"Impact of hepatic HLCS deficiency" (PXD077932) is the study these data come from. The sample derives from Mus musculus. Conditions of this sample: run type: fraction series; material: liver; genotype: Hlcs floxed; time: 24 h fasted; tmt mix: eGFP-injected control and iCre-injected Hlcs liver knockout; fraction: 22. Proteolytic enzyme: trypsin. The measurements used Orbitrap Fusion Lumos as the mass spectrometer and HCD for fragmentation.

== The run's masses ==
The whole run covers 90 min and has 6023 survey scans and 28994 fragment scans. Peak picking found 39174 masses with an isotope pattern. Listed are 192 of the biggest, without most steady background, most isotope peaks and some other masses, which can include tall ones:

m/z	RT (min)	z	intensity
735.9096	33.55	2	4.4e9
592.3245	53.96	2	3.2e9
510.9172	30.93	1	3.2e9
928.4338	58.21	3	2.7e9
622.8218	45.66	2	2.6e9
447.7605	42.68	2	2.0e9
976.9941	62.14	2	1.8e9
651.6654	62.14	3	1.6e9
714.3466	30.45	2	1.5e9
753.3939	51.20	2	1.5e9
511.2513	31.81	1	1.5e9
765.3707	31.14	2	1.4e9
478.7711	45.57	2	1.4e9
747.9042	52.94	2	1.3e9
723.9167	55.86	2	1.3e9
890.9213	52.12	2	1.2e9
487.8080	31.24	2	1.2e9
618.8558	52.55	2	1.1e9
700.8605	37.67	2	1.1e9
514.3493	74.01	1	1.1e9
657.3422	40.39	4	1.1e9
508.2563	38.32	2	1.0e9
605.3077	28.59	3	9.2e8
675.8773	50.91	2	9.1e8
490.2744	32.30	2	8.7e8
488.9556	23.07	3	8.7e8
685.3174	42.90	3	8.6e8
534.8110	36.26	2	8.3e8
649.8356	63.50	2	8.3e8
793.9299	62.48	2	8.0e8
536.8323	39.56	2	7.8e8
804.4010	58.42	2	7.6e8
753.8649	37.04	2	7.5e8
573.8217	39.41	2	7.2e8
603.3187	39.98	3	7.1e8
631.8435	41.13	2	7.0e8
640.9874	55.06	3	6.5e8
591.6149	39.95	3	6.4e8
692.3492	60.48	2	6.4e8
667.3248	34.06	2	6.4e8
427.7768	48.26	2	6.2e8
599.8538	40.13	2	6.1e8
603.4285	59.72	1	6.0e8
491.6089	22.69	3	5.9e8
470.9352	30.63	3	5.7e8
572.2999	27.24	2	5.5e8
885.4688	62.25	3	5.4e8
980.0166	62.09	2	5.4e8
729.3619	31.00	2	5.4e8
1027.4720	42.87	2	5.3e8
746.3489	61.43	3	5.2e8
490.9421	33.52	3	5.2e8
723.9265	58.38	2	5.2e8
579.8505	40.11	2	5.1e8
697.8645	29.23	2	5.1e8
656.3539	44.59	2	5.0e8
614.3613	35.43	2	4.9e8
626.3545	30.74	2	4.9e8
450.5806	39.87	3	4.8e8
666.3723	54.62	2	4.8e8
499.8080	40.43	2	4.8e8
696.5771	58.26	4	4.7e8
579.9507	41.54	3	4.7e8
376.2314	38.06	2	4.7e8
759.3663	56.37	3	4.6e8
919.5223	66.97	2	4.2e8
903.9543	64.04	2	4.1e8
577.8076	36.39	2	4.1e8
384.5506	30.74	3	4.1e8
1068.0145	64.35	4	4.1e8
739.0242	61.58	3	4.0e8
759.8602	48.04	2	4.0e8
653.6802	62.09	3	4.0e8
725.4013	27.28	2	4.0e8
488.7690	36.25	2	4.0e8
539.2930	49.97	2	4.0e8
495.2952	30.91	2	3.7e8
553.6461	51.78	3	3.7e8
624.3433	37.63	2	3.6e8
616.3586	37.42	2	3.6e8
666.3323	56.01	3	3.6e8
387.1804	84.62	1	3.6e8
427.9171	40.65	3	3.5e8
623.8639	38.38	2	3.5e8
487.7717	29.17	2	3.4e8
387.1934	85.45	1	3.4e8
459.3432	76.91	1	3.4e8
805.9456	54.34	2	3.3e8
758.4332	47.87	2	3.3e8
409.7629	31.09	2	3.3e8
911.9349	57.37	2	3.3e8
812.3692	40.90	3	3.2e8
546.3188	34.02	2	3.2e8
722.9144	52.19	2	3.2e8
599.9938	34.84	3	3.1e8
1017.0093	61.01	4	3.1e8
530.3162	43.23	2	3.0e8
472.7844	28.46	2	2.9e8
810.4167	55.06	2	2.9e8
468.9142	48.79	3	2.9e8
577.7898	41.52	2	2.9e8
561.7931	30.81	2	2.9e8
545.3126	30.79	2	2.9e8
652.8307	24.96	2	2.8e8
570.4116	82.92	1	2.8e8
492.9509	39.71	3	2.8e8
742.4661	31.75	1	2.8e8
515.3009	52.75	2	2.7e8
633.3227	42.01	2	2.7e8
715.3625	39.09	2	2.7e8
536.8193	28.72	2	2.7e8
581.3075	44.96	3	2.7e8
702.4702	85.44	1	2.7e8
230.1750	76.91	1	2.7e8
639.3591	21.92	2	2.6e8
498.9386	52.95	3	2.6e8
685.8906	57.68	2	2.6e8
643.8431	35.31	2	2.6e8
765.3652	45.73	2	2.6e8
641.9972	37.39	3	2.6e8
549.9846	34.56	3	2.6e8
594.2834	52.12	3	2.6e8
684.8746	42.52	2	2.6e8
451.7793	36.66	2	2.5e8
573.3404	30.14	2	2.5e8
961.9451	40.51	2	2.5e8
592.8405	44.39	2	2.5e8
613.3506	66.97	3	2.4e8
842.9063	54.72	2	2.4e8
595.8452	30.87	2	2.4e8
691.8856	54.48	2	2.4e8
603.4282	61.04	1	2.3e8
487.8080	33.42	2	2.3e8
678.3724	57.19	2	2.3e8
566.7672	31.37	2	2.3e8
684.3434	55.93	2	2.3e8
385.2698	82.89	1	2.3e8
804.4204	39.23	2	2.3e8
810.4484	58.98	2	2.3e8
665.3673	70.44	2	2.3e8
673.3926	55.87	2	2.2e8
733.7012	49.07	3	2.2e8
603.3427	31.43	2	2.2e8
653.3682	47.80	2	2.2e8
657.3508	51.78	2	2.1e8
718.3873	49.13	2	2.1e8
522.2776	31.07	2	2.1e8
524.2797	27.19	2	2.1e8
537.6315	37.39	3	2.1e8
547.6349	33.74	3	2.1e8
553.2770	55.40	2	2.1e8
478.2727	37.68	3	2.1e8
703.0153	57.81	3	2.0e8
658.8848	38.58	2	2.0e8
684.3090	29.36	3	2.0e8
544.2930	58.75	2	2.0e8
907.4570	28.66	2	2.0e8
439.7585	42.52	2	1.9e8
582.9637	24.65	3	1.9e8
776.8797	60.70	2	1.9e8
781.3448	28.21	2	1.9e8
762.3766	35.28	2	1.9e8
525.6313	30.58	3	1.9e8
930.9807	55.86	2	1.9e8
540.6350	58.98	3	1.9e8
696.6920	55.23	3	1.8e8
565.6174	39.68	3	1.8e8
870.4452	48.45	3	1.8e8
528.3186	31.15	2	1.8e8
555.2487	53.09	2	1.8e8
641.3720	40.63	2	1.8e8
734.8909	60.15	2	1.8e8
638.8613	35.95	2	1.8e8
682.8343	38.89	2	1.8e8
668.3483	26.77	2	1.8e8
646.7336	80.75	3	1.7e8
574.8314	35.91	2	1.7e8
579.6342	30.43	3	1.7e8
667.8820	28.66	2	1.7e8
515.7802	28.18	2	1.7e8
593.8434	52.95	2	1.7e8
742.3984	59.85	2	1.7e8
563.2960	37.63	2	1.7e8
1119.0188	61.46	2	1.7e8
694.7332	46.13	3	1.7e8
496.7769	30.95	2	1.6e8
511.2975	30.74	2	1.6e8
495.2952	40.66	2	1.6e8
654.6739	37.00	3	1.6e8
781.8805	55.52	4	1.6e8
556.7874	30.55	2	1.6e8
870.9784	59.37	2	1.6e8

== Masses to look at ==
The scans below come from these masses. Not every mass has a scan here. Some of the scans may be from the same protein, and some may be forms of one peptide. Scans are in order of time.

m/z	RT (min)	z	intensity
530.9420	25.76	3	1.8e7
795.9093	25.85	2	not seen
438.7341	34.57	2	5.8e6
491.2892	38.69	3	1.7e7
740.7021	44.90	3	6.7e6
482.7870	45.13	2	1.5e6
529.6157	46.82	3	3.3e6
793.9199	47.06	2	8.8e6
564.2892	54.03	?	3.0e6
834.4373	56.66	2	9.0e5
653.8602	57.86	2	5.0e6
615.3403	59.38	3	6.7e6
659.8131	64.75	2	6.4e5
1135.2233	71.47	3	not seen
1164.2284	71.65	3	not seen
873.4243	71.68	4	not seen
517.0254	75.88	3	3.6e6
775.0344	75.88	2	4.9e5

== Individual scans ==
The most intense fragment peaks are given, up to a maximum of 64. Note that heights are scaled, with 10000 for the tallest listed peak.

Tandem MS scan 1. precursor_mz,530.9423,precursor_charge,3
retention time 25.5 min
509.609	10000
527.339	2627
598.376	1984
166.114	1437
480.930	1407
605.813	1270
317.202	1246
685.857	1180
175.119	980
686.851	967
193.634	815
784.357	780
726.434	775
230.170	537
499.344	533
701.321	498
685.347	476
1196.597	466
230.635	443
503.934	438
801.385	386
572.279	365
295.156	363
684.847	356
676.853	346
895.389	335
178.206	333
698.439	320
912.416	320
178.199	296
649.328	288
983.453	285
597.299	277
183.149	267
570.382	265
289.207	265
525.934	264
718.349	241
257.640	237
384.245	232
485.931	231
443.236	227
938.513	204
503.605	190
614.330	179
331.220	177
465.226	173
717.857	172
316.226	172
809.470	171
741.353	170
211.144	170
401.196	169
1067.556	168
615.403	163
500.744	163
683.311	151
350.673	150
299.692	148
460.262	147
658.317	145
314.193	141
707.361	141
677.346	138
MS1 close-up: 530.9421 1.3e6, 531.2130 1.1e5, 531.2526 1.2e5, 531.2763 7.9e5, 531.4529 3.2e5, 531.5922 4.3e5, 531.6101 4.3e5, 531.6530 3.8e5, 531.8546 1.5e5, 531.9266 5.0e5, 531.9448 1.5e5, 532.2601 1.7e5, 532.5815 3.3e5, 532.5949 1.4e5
Fragment ions:
509.609 → p-CH4SO³⁺
527.339 → b3
598.376 → b4
166.114 → y2²⁺
317.202 → b1
175.119 → y1
726.434 → b5
230.170 → whole tag
499.344 → a3
701.321 → y5-NH3
1196.597 → b9-CH4SO
230.635 → y3²⁺
801.385 → y6-CH4SO
572.279 → y4-NH3
295.156 → y4²⁺
698.439 → a5
570.382 → a4
289.207 → a1
718.349 → y5
443.236 → y3-NH3
938.513 → b7-CH4SO
331.220 → y2
809.470 → b6-CH4SO
1067.556 → b8-CH4SO
350.673 → y5-H2O²⁺
460.262 → y3
314.193 → y2-NH3
Proposed peptide: [+229.1629]-SPLAQM[+15.9949]EEERR - 99%
Source protein: Septin-7 (Septin7, O55131)

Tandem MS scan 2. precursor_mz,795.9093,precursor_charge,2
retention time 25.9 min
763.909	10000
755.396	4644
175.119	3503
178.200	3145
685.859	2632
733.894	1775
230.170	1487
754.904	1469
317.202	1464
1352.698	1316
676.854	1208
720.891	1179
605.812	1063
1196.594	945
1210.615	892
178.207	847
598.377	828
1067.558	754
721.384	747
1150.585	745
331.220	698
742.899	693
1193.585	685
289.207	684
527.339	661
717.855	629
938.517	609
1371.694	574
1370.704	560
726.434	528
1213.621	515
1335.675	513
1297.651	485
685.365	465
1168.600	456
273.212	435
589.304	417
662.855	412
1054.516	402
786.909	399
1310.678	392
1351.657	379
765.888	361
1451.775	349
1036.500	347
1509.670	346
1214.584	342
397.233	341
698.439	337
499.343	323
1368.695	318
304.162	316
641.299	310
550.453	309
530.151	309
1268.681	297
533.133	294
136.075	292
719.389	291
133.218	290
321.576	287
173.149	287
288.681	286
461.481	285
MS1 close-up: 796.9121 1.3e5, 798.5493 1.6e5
The same neutral mass as scan 1, at another charge and at about the same time. Shared peaks include that scan's b1, b3, b4, b5, y1 and y2.
Fragment ions:
763.909 → p-CH4SO²⁺
175.119 → y1
230.170 → whole tag
317.202 → b1
1352.698 → b10-CH4SO
1196.594 → b9-CH4SO
1210.615 → y10-CH4SO
598.377 → b4
1067.558 → b8-CH4SO
331.220 → y2
289.207 → a1
527.339 → b3
938.517 → b7-CH4SO
726.434 → b5
589.304 → y4
786.909 → p-H2O²⁺
698.439 → a5
499.343 → a3
Proposed peptide: [+229.1629]-SPLAQM[+15.9949]EEERR - 99%
Source protein: Septin-7 (Septin7, O55131)

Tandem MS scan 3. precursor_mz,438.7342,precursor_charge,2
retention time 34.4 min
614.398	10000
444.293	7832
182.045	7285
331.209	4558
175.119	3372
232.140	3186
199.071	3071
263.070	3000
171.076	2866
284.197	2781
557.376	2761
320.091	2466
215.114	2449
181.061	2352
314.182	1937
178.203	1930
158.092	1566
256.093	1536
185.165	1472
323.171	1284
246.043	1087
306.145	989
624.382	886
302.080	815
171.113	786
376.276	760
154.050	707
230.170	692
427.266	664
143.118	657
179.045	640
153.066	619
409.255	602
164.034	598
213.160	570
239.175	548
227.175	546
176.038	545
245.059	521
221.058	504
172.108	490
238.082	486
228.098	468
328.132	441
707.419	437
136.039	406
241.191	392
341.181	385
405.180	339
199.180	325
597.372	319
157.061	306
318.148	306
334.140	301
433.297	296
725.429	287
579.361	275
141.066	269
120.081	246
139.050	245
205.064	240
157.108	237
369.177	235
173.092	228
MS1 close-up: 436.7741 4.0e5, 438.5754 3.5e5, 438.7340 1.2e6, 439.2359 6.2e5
Fragment ions:
614.398 → y6
444.293 → y4
331.209 → y3
175.119 → y1
232.140 → y2
199.071 → b2-CH4SO
263.070 → b2
284.197 → internal GLL
557.376 → y5
320.091 → b3
215.114 → y2-NH3
314.182 → y3-NH3
158.092 → y1-NH3
256.093 → b3-CH4SO
185.165 → internal LV-CO
302.080 → b3-H2O
171.113 → internal GL
427.266 → y4-NH3
143.118 → internal GL-CO
213.160 → internal LV
227.175 → internal LL
245.059 → b2-H2O
199.180 → internal LL-CO
597.372 → y6-NH3
318.148 → internal M[+15.9949]GL
205.064 → internal M[+15.9949]G
157.108 → y1-H2O
369.177 → b4-CH4SO
Proposed peptide: DM[+15.9949]GLLVGR - 99%
Source protein: Alanine--glyoxylate aminotransferase 2, mitochondrial (Agxt2, Q3UEG6)

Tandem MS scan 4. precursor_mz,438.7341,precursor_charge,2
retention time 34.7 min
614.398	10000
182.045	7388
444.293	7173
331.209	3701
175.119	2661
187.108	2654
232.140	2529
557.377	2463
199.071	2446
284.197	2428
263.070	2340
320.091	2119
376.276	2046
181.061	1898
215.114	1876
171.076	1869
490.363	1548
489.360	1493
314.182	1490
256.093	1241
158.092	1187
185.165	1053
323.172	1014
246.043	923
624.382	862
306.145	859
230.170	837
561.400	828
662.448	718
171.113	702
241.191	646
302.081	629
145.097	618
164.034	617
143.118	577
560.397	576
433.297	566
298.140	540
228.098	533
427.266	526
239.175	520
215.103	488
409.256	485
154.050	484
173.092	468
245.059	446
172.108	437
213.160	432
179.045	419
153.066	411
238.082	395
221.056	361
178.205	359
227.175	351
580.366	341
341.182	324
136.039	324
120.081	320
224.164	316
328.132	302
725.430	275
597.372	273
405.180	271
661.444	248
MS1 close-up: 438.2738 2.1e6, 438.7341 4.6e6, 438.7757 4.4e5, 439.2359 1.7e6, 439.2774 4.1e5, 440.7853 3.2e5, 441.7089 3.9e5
Same precursor as scan 3 and at about the same time. Recurring here: scan 3's b2, b3, y1, y2, y3, y4, y5 and y6.
Fragment ions:
614.398 → y6
444.293 → y4
331.209 → y3
175.119 → y1
232.140 → y2
557.377 → y5
199.071 → b2-CH4SO
284.197 → internal GLL
263.070 → b2
320.091 → b3
215.114 → y2-NH3
314.182 → y3-NH3
256.093 → b3-CH4SO
158.092 → y1-NH3
185.165 → internal LV-CO
171.113 → internal GL
302.081 → b3-H2O
143.118 → internal GL-CO
427.266 → y4-NH3
245.059 → b2-H2O
213.160 → internal LV
227.175 → internal LL
597.372 → y6-NH3
Proposed peptide: DM[+15.9949]GLLVGR - 99%
Source protein: Alanine--glyoxylate aminotransferase 2, mitochondrial (Agxt2, Q3UEG6)

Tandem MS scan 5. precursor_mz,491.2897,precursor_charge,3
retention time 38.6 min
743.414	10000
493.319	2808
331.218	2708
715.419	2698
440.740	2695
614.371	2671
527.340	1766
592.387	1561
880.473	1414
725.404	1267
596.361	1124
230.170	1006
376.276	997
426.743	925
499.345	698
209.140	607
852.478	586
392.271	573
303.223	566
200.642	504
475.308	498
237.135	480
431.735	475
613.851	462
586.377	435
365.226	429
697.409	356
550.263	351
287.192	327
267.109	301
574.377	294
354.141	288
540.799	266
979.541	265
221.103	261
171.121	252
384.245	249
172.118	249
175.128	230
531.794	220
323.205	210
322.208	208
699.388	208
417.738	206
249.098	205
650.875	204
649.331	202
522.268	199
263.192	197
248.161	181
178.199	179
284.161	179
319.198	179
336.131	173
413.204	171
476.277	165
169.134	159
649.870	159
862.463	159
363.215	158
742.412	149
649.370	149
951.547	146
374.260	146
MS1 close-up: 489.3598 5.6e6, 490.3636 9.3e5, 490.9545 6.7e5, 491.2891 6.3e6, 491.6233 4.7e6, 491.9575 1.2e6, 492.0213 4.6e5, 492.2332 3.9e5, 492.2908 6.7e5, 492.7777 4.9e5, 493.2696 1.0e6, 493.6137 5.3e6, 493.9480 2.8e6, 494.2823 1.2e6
Fragment ions: -
Proposed peptide: unknown

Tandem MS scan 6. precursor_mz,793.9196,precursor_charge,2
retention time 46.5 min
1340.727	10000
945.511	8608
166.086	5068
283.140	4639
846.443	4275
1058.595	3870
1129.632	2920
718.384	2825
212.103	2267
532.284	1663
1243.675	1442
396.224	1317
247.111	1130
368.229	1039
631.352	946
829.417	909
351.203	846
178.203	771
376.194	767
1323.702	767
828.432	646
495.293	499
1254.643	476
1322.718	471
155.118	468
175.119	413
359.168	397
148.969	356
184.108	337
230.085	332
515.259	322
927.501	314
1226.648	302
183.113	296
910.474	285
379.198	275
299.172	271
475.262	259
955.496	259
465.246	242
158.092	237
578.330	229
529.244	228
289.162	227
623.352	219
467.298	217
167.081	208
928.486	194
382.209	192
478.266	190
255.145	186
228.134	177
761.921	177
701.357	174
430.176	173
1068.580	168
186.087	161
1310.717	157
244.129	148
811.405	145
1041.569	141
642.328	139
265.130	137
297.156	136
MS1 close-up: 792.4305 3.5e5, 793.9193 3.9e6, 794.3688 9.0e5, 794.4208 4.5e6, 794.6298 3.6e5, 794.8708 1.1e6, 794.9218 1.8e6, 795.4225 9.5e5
Fragment ions:
1340.727 → y14
945.511 → y10
283.140 → internal PNA
846.443 → y9
1058.595 → y11
1129.632 → y12
718.384 → y8
212.103 → internal PN
532.284 → y6
1243.675 → y13
396.224 → internal PNAI
247.111 → b2
631.352 → y7
829.417 → y9-NH3
376.194 → y4
1323.702 → y14-NH3
828.432 → y9-H2O
495.293 → internal PNAIV
1322.718 → y14-H2O
175.119 → y1
359.168 → y4-NH3
184.108 → internal PN-CO
515.259 → y6-NH3
927.501 → y10-H2O
1226.648 → y13-NH3
183.113 → b2-CH4SO
299.172 → internal NAI
475.262 → y5
465.246 → b5-CH4SO
158.092 → y1-NH3
578.330 → b6-CH4SO
529.244 → b5
289.162 → y3
623.352 → internal PNAIVQ
928.486 → y10-NH3
228.134 → internal VQ
761.921 → p-CH4SO²⁺
701.357 → y8-NH3
430.176 → internal M[+15.9949]PNA
186.087 → internal NA
244.129 → internal SVG
1041.569 → y11-NH3
642.328 → b6
Proposed peptide: VM[+15.9949]PNAIVQSVGVSGGR - 99%
Source protein: Apoptosis-inducing factor 1, mitochondrial (Aifm1, Q9Z0X1)

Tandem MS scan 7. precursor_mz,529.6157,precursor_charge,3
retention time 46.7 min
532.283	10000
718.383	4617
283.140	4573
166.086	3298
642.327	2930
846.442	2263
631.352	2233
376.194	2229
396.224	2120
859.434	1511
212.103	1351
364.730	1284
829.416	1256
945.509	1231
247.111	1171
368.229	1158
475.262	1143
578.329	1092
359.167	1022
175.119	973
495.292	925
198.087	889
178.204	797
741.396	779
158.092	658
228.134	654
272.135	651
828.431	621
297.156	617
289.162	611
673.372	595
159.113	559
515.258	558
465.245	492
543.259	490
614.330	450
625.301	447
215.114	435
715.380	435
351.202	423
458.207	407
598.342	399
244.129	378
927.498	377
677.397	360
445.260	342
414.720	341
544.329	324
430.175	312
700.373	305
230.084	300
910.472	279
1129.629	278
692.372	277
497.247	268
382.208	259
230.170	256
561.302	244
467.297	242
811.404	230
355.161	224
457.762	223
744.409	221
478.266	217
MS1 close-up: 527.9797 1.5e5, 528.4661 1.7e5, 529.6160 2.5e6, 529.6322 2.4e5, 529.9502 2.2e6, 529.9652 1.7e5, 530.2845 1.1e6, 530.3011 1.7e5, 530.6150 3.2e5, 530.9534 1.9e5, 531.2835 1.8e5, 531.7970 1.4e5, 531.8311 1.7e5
The same neutral mass as scan 6, at another charge and at about the same time. Recurring here: that scan's y4, y5, y6, y7, y8, y9, y10 and y12.
Fragment ions:
532.283 → y6
718.383 → y8
283.140 → internal PNA
642.327 → b6
846.442 → y9
631.352 → y7
376.194 → y4
396.224 → internal PNAI
212.103 → internal PN
829.416 → y9-NH3
945.509 → y10
247.111 → b2
475.262 → y5
578.329 → b6-CH4SO
359.167 → y4-NH3
175.119 → y1
495.292 → internal PNAIV
741.396 → b7
158.092 → y1-NH3
228.134 → internal VQ
272.135 → y3-NH3
828.431 → y9-H2O
289.162 → y3
515.258 → y6-NH3
465.245 → b5-CH4SO
614.330 → y7-NH3
625.301 → b6-NH3
215.114 → y2-NH3
458.207 → b4
244.129 → internal SVG
927.498 → y10-H2O
677.397 → b7-CH4SO
414.720 → y9-H2O²⁺
430.175 → internal M[+15.9949]PNA
700.373 → y8-H2O
1129.629 → y12
Proposed peptide: VM[+15.9949]PNAIVQSVGVSGGR - 99%
Source protein: Apoptosis-inducing factor 1, mitochondrial (Aifm1, Q9Z0X1)

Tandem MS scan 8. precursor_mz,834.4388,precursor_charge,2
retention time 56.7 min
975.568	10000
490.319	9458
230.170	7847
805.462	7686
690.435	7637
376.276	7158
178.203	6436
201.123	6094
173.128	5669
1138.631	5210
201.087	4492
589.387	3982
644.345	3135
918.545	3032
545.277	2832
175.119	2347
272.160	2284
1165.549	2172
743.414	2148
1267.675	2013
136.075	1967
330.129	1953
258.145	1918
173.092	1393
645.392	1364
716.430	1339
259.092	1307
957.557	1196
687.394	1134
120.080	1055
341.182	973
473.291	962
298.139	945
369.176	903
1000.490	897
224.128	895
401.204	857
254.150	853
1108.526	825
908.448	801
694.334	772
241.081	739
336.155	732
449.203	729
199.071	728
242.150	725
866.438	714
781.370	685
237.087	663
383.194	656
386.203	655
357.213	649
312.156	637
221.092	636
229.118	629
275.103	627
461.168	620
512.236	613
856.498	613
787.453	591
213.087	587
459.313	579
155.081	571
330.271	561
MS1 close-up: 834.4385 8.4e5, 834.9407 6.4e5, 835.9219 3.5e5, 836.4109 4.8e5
Fragment ions:
975.568 → y7
490.319 → y2
230.170 → whole tag
805.462 → y5
690.435 → y4
376.276 → y1
201.123 → b2
173.128 → a2
1138.631 → y8
201.087 → internal AE
589.387 → y3
918.545 → y6
272.160 → b3
1267.675 → y9
136.075 → Imm-Y
330.129 → internal AEE
173.092 → internal AE-CO
259.092 → internal EE
957.557 → y7-H2O
473.291 → y2-NH3
401.204 → b4
254.150 → b3-H2O
241.081 → internal EE-H2O
449.203 → internal YGLD
383.194 → b4-H2O
221.092 → internal YG
229.118 → internal LD
512.236 → b5-H2O
787.453 → y5-H2O
Proposed peptide: SLAEEYGLDTVNK[+229.1629] - 99%
Source protein: NEDD8-activating enzyme E1 regulatory subunit (Nae1, Q8VBW6)

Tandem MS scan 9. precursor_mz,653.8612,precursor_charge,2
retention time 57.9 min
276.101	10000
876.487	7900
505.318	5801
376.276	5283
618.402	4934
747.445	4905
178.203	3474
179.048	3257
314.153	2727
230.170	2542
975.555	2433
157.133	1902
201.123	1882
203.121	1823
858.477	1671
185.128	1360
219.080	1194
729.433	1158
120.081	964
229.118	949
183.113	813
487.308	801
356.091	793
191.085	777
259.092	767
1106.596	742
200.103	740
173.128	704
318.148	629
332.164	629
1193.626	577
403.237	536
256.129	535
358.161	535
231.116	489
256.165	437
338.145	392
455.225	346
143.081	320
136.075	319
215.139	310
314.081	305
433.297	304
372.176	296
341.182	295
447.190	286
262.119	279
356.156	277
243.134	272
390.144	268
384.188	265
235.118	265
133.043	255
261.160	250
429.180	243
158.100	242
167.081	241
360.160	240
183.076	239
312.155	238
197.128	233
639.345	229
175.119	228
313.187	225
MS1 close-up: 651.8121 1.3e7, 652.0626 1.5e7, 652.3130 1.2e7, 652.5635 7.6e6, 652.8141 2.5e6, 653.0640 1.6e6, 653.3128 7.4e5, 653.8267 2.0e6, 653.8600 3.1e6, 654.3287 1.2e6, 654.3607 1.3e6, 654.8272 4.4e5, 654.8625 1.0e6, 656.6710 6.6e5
Fragment ions:
876.487 → y5
505.318 → y2
376.276 → y1
618.402 → y3
747.445 → y4
314.153 → b3-H2O
230.170 → whole tag
975.555 → y6
201.123 → b2
203.121 → internal MV-CO
858.477 → y5-H2O
219.080 → internal SM
729.433 → y4-H2O
229.118 → internal VE
183.113 → b2-H2O
487.308 → y2-H2O
191.085 → internal SM-CO
259.092 → internal EE
1106.596 → y7
173.128 → a2
318.148 → internal SMV
332.164 → b3
1193.626 → y8
358.161 → internal VEE
231.116 → internal MV
215.139 → internal EL-CO
372.176 → internal EEL
447.190 → internal SMVE
243.134 → internal EL
360.160 → internal MVE
Proposed peptide: ISMVEELEK[+229.1629] - 99%
Source protein: Lysine--tRNA ligase (Kars1, Q99MN1)

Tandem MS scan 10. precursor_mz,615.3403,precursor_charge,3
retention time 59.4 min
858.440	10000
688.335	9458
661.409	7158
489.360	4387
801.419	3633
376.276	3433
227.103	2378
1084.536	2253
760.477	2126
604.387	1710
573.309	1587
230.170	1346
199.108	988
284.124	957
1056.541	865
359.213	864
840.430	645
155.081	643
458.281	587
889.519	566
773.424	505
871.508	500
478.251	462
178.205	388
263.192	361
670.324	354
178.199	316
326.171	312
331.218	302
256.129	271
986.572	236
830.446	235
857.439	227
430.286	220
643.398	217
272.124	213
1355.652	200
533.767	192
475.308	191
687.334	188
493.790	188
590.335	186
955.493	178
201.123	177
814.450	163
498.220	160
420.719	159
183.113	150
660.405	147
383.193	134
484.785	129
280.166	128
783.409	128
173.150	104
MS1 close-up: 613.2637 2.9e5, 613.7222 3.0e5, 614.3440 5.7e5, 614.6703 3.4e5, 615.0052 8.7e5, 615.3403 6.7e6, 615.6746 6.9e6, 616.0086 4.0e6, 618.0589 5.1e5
Fragment ions:
858.440 → b6
688.335 → b4
661.409 → y4
489.360 → y2
801.419 → b5
376.276 → y1
227.103 → internal PE
1084.536 → b8
760.477 → y5
604.387 → y3
573.309 → b3
230.170 → whole tag
199.108 → internal PE-CO
284.124 → internal GPE
1056.541 → a8
359.213 → b1
840.430 → b6-H2O
155.081 → internal GP
458.281 → b2
889.519 → y6
773.424 → a5
871.508 → y6-H2O
670.324 → b4-H2O
326.171 → internal PEV
331.218 → a1
986.572 → y7
830.446 → a6
430.286 → a2
643.398 → y4-H2O
272.124 → internal VGD
1355.652 → b11
493.790 → y7²⁺
955.493 → b7
498.220 → internal PEVGD
383.193 → internal DLGP
484.785 → y7-H2O²⁺
783.409 → b5-H2O
Proposed peptide: [+229.1629]-EVDDLGPEVGDIK[+229.1629] - 99%
Source protein: ATP-dependent RNA helicase DHX15 (Dhx15, O35286)

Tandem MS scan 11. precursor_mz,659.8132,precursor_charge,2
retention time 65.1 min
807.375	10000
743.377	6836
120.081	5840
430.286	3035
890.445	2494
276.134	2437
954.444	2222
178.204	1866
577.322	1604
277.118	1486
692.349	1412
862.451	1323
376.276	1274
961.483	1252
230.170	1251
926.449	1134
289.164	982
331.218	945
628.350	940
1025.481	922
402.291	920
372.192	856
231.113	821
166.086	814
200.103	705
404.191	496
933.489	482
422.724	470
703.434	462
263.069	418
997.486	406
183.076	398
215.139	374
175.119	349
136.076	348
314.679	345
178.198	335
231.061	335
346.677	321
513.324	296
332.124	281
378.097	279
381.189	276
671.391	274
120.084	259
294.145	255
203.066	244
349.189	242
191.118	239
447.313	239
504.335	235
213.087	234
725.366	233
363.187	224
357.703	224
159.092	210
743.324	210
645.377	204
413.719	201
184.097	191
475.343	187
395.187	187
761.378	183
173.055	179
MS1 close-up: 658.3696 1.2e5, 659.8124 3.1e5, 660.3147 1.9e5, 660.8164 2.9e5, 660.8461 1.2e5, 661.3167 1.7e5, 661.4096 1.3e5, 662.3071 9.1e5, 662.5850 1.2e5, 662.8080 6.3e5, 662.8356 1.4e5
Fragment ions:
807.375 → b5
743.377 → b5-CH4SO
120.081 → Imm-F
430.286 → b2
890.445 → b6-CH4SO
276.134 → y2-H2O
954.444 → b6
577.322 → b3
277.118 → y2-NH3
692.349 → b4
961.483 → b7-CH4SO
230.170 → whole tag
926.449 → a6
331.218 → b1
628.350 → b4-CH4SO
1025.481 → b7
402.291 → a2
166.086 → y1
200.103 → internal AQ
263.069 → internal M[+15.9949]D
997.486 → a7
231.061 → internal DD
513.324 → b3-CH4SO
378.097 → internal M[+15.9949]DD
294.145 → y2
203.066 → internal DD-CO
Proposed peptide: [+229.1629]-TVM[+15.9949]DDFAQF - 99%
Source protein: Albumin (Alb, P07724)

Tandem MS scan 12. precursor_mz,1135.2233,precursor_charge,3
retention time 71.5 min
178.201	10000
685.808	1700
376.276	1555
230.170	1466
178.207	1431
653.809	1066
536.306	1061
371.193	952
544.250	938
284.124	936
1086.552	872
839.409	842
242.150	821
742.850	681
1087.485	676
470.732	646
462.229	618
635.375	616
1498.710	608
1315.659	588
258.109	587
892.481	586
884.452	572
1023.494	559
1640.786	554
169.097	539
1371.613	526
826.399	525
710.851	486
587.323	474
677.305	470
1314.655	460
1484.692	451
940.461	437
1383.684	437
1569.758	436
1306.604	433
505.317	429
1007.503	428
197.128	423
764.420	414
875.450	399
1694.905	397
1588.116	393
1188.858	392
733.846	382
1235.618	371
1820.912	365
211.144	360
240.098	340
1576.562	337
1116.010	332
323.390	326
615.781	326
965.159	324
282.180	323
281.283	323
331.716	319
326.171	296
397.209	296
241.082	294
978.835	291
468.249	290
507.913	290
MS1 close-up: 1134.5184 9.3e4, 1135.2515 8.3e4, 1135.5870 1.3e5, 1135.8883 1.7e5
Fragment ions:
685.808 → b10²⁺
376.276 → y1
230.170 → whole tag
536.306 → y2
371.193 → internal IAAD
544.250 → b7²⁺
284.124 → internal PAD
839.409 → b5
1087.485 → b7
470.732 → b6²⁺
635.375 → y3
258.109 → internal AAD
892.481 → y5
1023.494 → b7-CH4SO
826.399 → b13²⁺
587.323 → b3
940.461 → b6
1306.604 → b10-CH4SO
1007.503 → y6
764.420 → y4
875.450 → y5-NH3
1235.618 → y8
282.180 → internal LPA
326.171 → internal DLP
397.209 → internal PADL
Proposed peptide: [+229.1629]-EVEHDTM[+15.9949]PADLPAIAADFVEDQEVC[+57.0215]K[+229.1629] - 99%
Source protein: Albumin (Alb, P07724)

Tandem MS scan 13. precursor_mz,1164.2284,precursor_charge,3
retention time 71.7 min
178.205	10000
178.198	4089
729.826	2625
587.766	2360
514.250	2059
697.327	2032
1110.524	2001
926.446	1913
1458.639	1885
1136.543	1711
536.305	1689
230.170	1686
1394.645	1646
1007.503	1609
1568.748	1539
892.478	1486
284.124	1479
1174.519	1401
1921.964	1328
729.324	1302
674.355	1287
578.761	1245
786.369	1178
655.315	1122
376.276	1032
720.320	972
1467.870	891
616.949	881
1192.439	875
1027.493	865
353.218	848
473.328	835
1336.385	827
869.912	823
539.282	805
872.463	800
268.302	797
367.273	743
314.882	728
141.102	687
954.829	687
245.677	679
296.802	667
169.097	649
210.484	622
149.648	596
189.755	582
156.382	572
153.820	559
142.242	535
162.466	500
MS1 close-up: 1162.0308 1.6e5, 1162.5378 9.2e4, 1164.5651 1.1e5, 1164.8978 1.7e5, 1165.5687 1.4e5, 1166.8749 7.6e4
Against scan 12, this peptide measures about 87.02 Da heavier. Recurring here: scan 12's y1, y2, y5 and y6. Shifted by that mass, divided by the ion's charge: scan 12's b3 to 674.355 (b4 here), b6 to 1027.493 (b7 here), b6²⁺ to 514.250 (b7²⁺ here), b7 to 1174.519 (b8 here), b7²⁺ to 587.766 (b8²⁺ here).
Fragment ions:
587.766 → b8²⁺
514.250 → b7²⁺
1110.524 → b8-CH4SO
926.446 → b6
1136.543 → y7
536.305 → y2
230.170 → whole tag
1007.503 → y6
1568.748 → y11
892.478 → y5
284.124 → internal PAD
1174.519 → b8
729.324 → b11²⁺
674.355 → b4
578.761 → b8-H2O²⁺
376.276 → y1
720.320 → b11-H2O²⁺
1027.493 → b7
353.218 → internal PAIA
869.912 → b14²⁺
539.282 → internal PAIAAD
Proposed peptide: [+229.1629]-SEVEHDTM[+15.9949]PADLPAIAADFVEDQEVC[+57.0215]K[+229.1629] - 90%
Source protein: Albumin (Alb, P07724)

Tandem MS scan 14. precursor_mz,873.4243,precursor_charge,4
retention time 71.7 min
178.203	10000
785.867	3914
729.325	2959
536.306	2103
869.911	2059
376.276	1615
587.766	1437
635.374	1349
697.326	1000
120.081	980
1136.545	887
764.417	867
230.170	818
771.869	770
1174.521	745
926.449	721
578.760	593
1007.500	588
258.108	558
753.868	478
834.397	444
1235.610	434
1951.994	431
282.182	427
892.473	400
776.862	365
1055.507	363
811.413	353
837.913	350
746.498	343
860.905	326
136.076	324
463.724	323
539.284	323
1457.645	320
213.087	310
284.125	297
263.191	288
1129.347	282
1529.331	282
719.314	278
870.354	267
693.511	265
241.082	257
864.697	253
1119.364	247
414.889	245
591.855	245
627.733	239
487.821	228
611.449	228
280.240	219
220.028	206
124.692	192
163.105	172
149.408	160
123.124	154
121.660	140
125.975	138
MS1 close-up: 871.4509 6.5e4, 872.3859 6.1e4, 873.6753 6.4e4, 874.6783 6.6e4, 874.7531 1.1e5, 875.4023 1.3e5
The same neutral mass as scan 13, in a different charge state and at about the same time. The peaks in common include that scan's b8²⁺, b11²⁺, b14²⁺, y1, y2, y5, y6 and y7.
Fragment ions:
785.867 → b12²⁺
729.325 → b11²⁺
536.306 → y2
869.911 → b14²⁺
376.276 → y1
587.766 → b8²⁺
635.374 → y3
120.081 → Imm-F
1136.545 → y7
764.417 → y4
230.170 → whole tag
1174.521 → b8
926.449 → b6
578.760 → b8-H2O²⁺
1007.500 → y6
258.108 → internal QE
834.397 → b13²⁺
1235.610 → y8
282.182 → internal LPA
892.473 → y5
776.862 → b12-H2O²⁺
811.413 → b5
860.905 → b14-H2O²⁺
463.724 → b6²⁺
539.284 → internal PAIAAD
1457.645 → b11
284.125 → internal PAD
Proposed peptide: [+229.1629]-SEVEHDTM[+15.9949]PADLPAIAADFVEDQEVC[+57.0215]K[+229.1629] - 99%
Source protein: Albumin (Alb, P07724)

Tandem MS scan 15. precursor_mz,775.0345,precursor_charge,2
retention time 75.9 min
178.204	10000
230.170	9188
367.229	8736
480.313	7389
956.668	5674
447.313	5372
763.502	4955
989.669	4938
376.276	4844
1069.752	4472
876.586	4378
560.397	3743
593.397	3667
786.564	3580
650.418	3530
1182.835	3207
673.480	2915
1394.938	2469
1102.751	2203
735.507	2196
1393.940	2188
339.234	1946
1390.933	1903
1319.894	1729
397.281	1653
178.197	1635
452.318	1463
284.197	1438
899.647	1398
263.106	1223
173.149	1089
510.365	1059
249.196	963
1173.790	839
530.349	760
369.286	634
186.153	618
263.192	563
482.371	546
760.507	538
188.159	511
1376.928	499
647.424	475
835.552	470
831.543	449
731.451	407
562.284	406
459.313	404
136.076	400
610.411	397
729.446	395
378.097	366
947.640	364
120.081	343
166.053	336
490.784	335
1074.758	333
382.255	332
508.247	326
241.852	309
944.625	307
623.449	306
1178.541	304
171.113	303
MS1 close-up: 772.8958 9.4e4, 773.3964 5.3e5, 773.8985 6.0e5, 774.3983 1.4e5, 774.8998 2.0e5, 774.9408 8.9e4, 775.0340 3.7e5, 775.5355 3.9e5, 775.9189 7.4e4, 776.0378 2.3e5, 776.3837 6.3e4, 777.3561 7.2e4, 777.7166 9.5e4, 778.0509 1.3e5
Fragment ions:
230.170 → whole tag
367.229 → b1
480.313 → b2
956.668 → y7
447.313 → y2
763.502 → b5
989.669 → b7
376.276 → y1
1069.752 → y8
876.586 → b6
560.397 → y3
593.397 → b3
786.564 → y5
650.418 → b4
1182.835 → y9
673.480 → y4
1102.751 → b8
735.507 → a5
339.234 → a1
397.281 → internal LLGL
452.318 → a2
284.197 → internal LLG
899.647 → y6
1173.790 → b9
1074.758 → a8
382.255 → b5²⁺
171.113 → internal LG
Proposed peptide: [+229.1629]-HLLGLLLIAK[+229.1629] - 99%
Source protein: Peroxisomal carnitine O-octanoyltransferase (Crot, Q9DC50)

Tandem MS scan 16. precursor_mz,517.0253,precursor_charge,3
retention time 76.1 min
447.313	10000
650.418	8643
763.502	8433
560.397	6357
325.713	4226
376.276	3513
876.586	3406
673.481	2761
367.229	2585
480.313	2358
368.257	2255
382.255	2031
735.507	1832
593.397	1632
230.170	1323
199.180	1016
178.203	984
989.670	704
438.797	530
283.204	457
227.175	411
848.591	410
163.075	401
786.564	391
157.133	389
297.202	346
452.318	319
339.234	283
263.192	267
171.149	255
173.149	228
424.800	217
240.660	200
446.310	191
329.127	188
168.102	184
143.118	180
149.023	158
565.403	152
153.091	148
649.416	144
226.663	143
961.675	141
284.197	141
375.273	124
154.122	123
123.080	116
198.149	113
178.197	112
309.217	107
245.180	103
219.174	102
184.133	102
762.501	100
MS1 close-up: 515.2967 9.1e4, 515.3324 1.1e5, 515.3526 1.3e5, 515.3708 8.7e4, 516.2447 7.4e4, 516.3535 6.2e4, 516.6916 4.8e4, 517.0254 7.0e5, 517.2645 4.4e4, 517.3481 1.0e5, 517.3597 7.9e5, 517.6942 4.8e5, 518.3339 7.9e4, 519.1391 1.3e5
Same neutral mass as scan 15, in a different charge state and at about the same time. The peaks in common include that scan's b5²⁺, b6, b7, y1, y2, y3, y4 and y5.
Fragment ions:
447.313 → y2
650.418 → b4
763.502 → b5
560.397 → y3
325.713 → b4²⁺
376.276 → y1
876.586 → b6
673.481 → y4
367.229 → b1
480.313 → b2
382.255 → b5²⁺
735.507 → a5
593.397 → b3
230.170 → whole tag
199.180 → internal LL-CO
989.670 → b7
438.797 → b6²⁺
227.175 → internal LL
848.591 → a6
786.564 → y5
297.202 → b3²⁺
452.318 → a2
339.234 → a1
240.660 → b2²⁺
565.403 → a3
961.675 → a7
284.197 → internal LLG
Proposed peptide: [+229.1629]-HLLGLLLIAK[+229.1629] - 99%
Source protein: Peroxisomal carnitine O-octanoyltransferase (Crot, Q9DC50)

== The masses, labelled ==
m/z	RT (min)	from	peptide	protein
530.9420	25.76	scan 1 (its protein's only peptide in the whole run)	[+229.1629]-SPLAQM[+15.9949]EEERR	Septin7 (rests on one peptide)
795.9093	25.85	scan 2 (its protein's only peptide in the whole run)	[+229.1629]-SPLAQM[+15.9949]EEERR	Septin7 (rests on one peptide)
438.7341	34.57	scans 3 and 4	DM[+15.9949]GLLVGR	Agxt2
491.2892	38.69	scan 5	no label	-
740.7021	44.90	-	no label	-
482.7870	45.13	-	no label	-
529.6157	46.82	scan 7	VM[+15.9949]PNAIVQSVGVSGGR	Aifm1
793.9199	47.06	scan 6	VM[+15.9949]PNAIVQSVGVSGGR	Aifm1
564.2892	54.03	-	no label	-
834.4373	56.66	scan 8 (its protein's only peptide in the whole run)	SLAEEYGLDTVNK[+229.1629]	Nae1 (rests on one peptide)
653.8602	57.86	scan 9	ISMVEELEK[+229.1629]	Kars1
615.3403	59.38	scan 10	[+229.1629]-EVDDLGPEVGDIK[+229.1629]	Dhx15
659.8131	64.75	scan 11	[+229.1629]-TVM[+15.9949]DDFAQF	Alb
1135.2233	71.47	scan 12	[+229.1629]-EVEHDTM[+15.9949]PADLPAIAADFVEDQEVC[+57.0215]K[+229.1629]	Alb
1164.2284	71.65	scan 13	[+229.1629]-SEVEHDTM[+15.9949]PADLPAIAADFVEDQEVC[+57.0215]K[+229.1629]	Alb
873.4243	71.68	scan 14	[+229.1629]-SEVEHDTM[+15.9949]PADLPAIAADFVEDQEVC[+57.0215]K[+229.1629]	Alb
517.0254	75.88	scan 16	[+229.1629]-HLLGLLLIAK[+229.1629]	Crot
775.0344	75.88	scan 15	[+229.1629]-HLLGLLLIAK[+229.1629]	Crot

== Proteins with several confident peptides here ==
- Scans 11, 12, 13 and 14: 3 peptides of Albumin (Alb, P07724). These scans cover residues 315-341 and 570-578 of its 608 residues.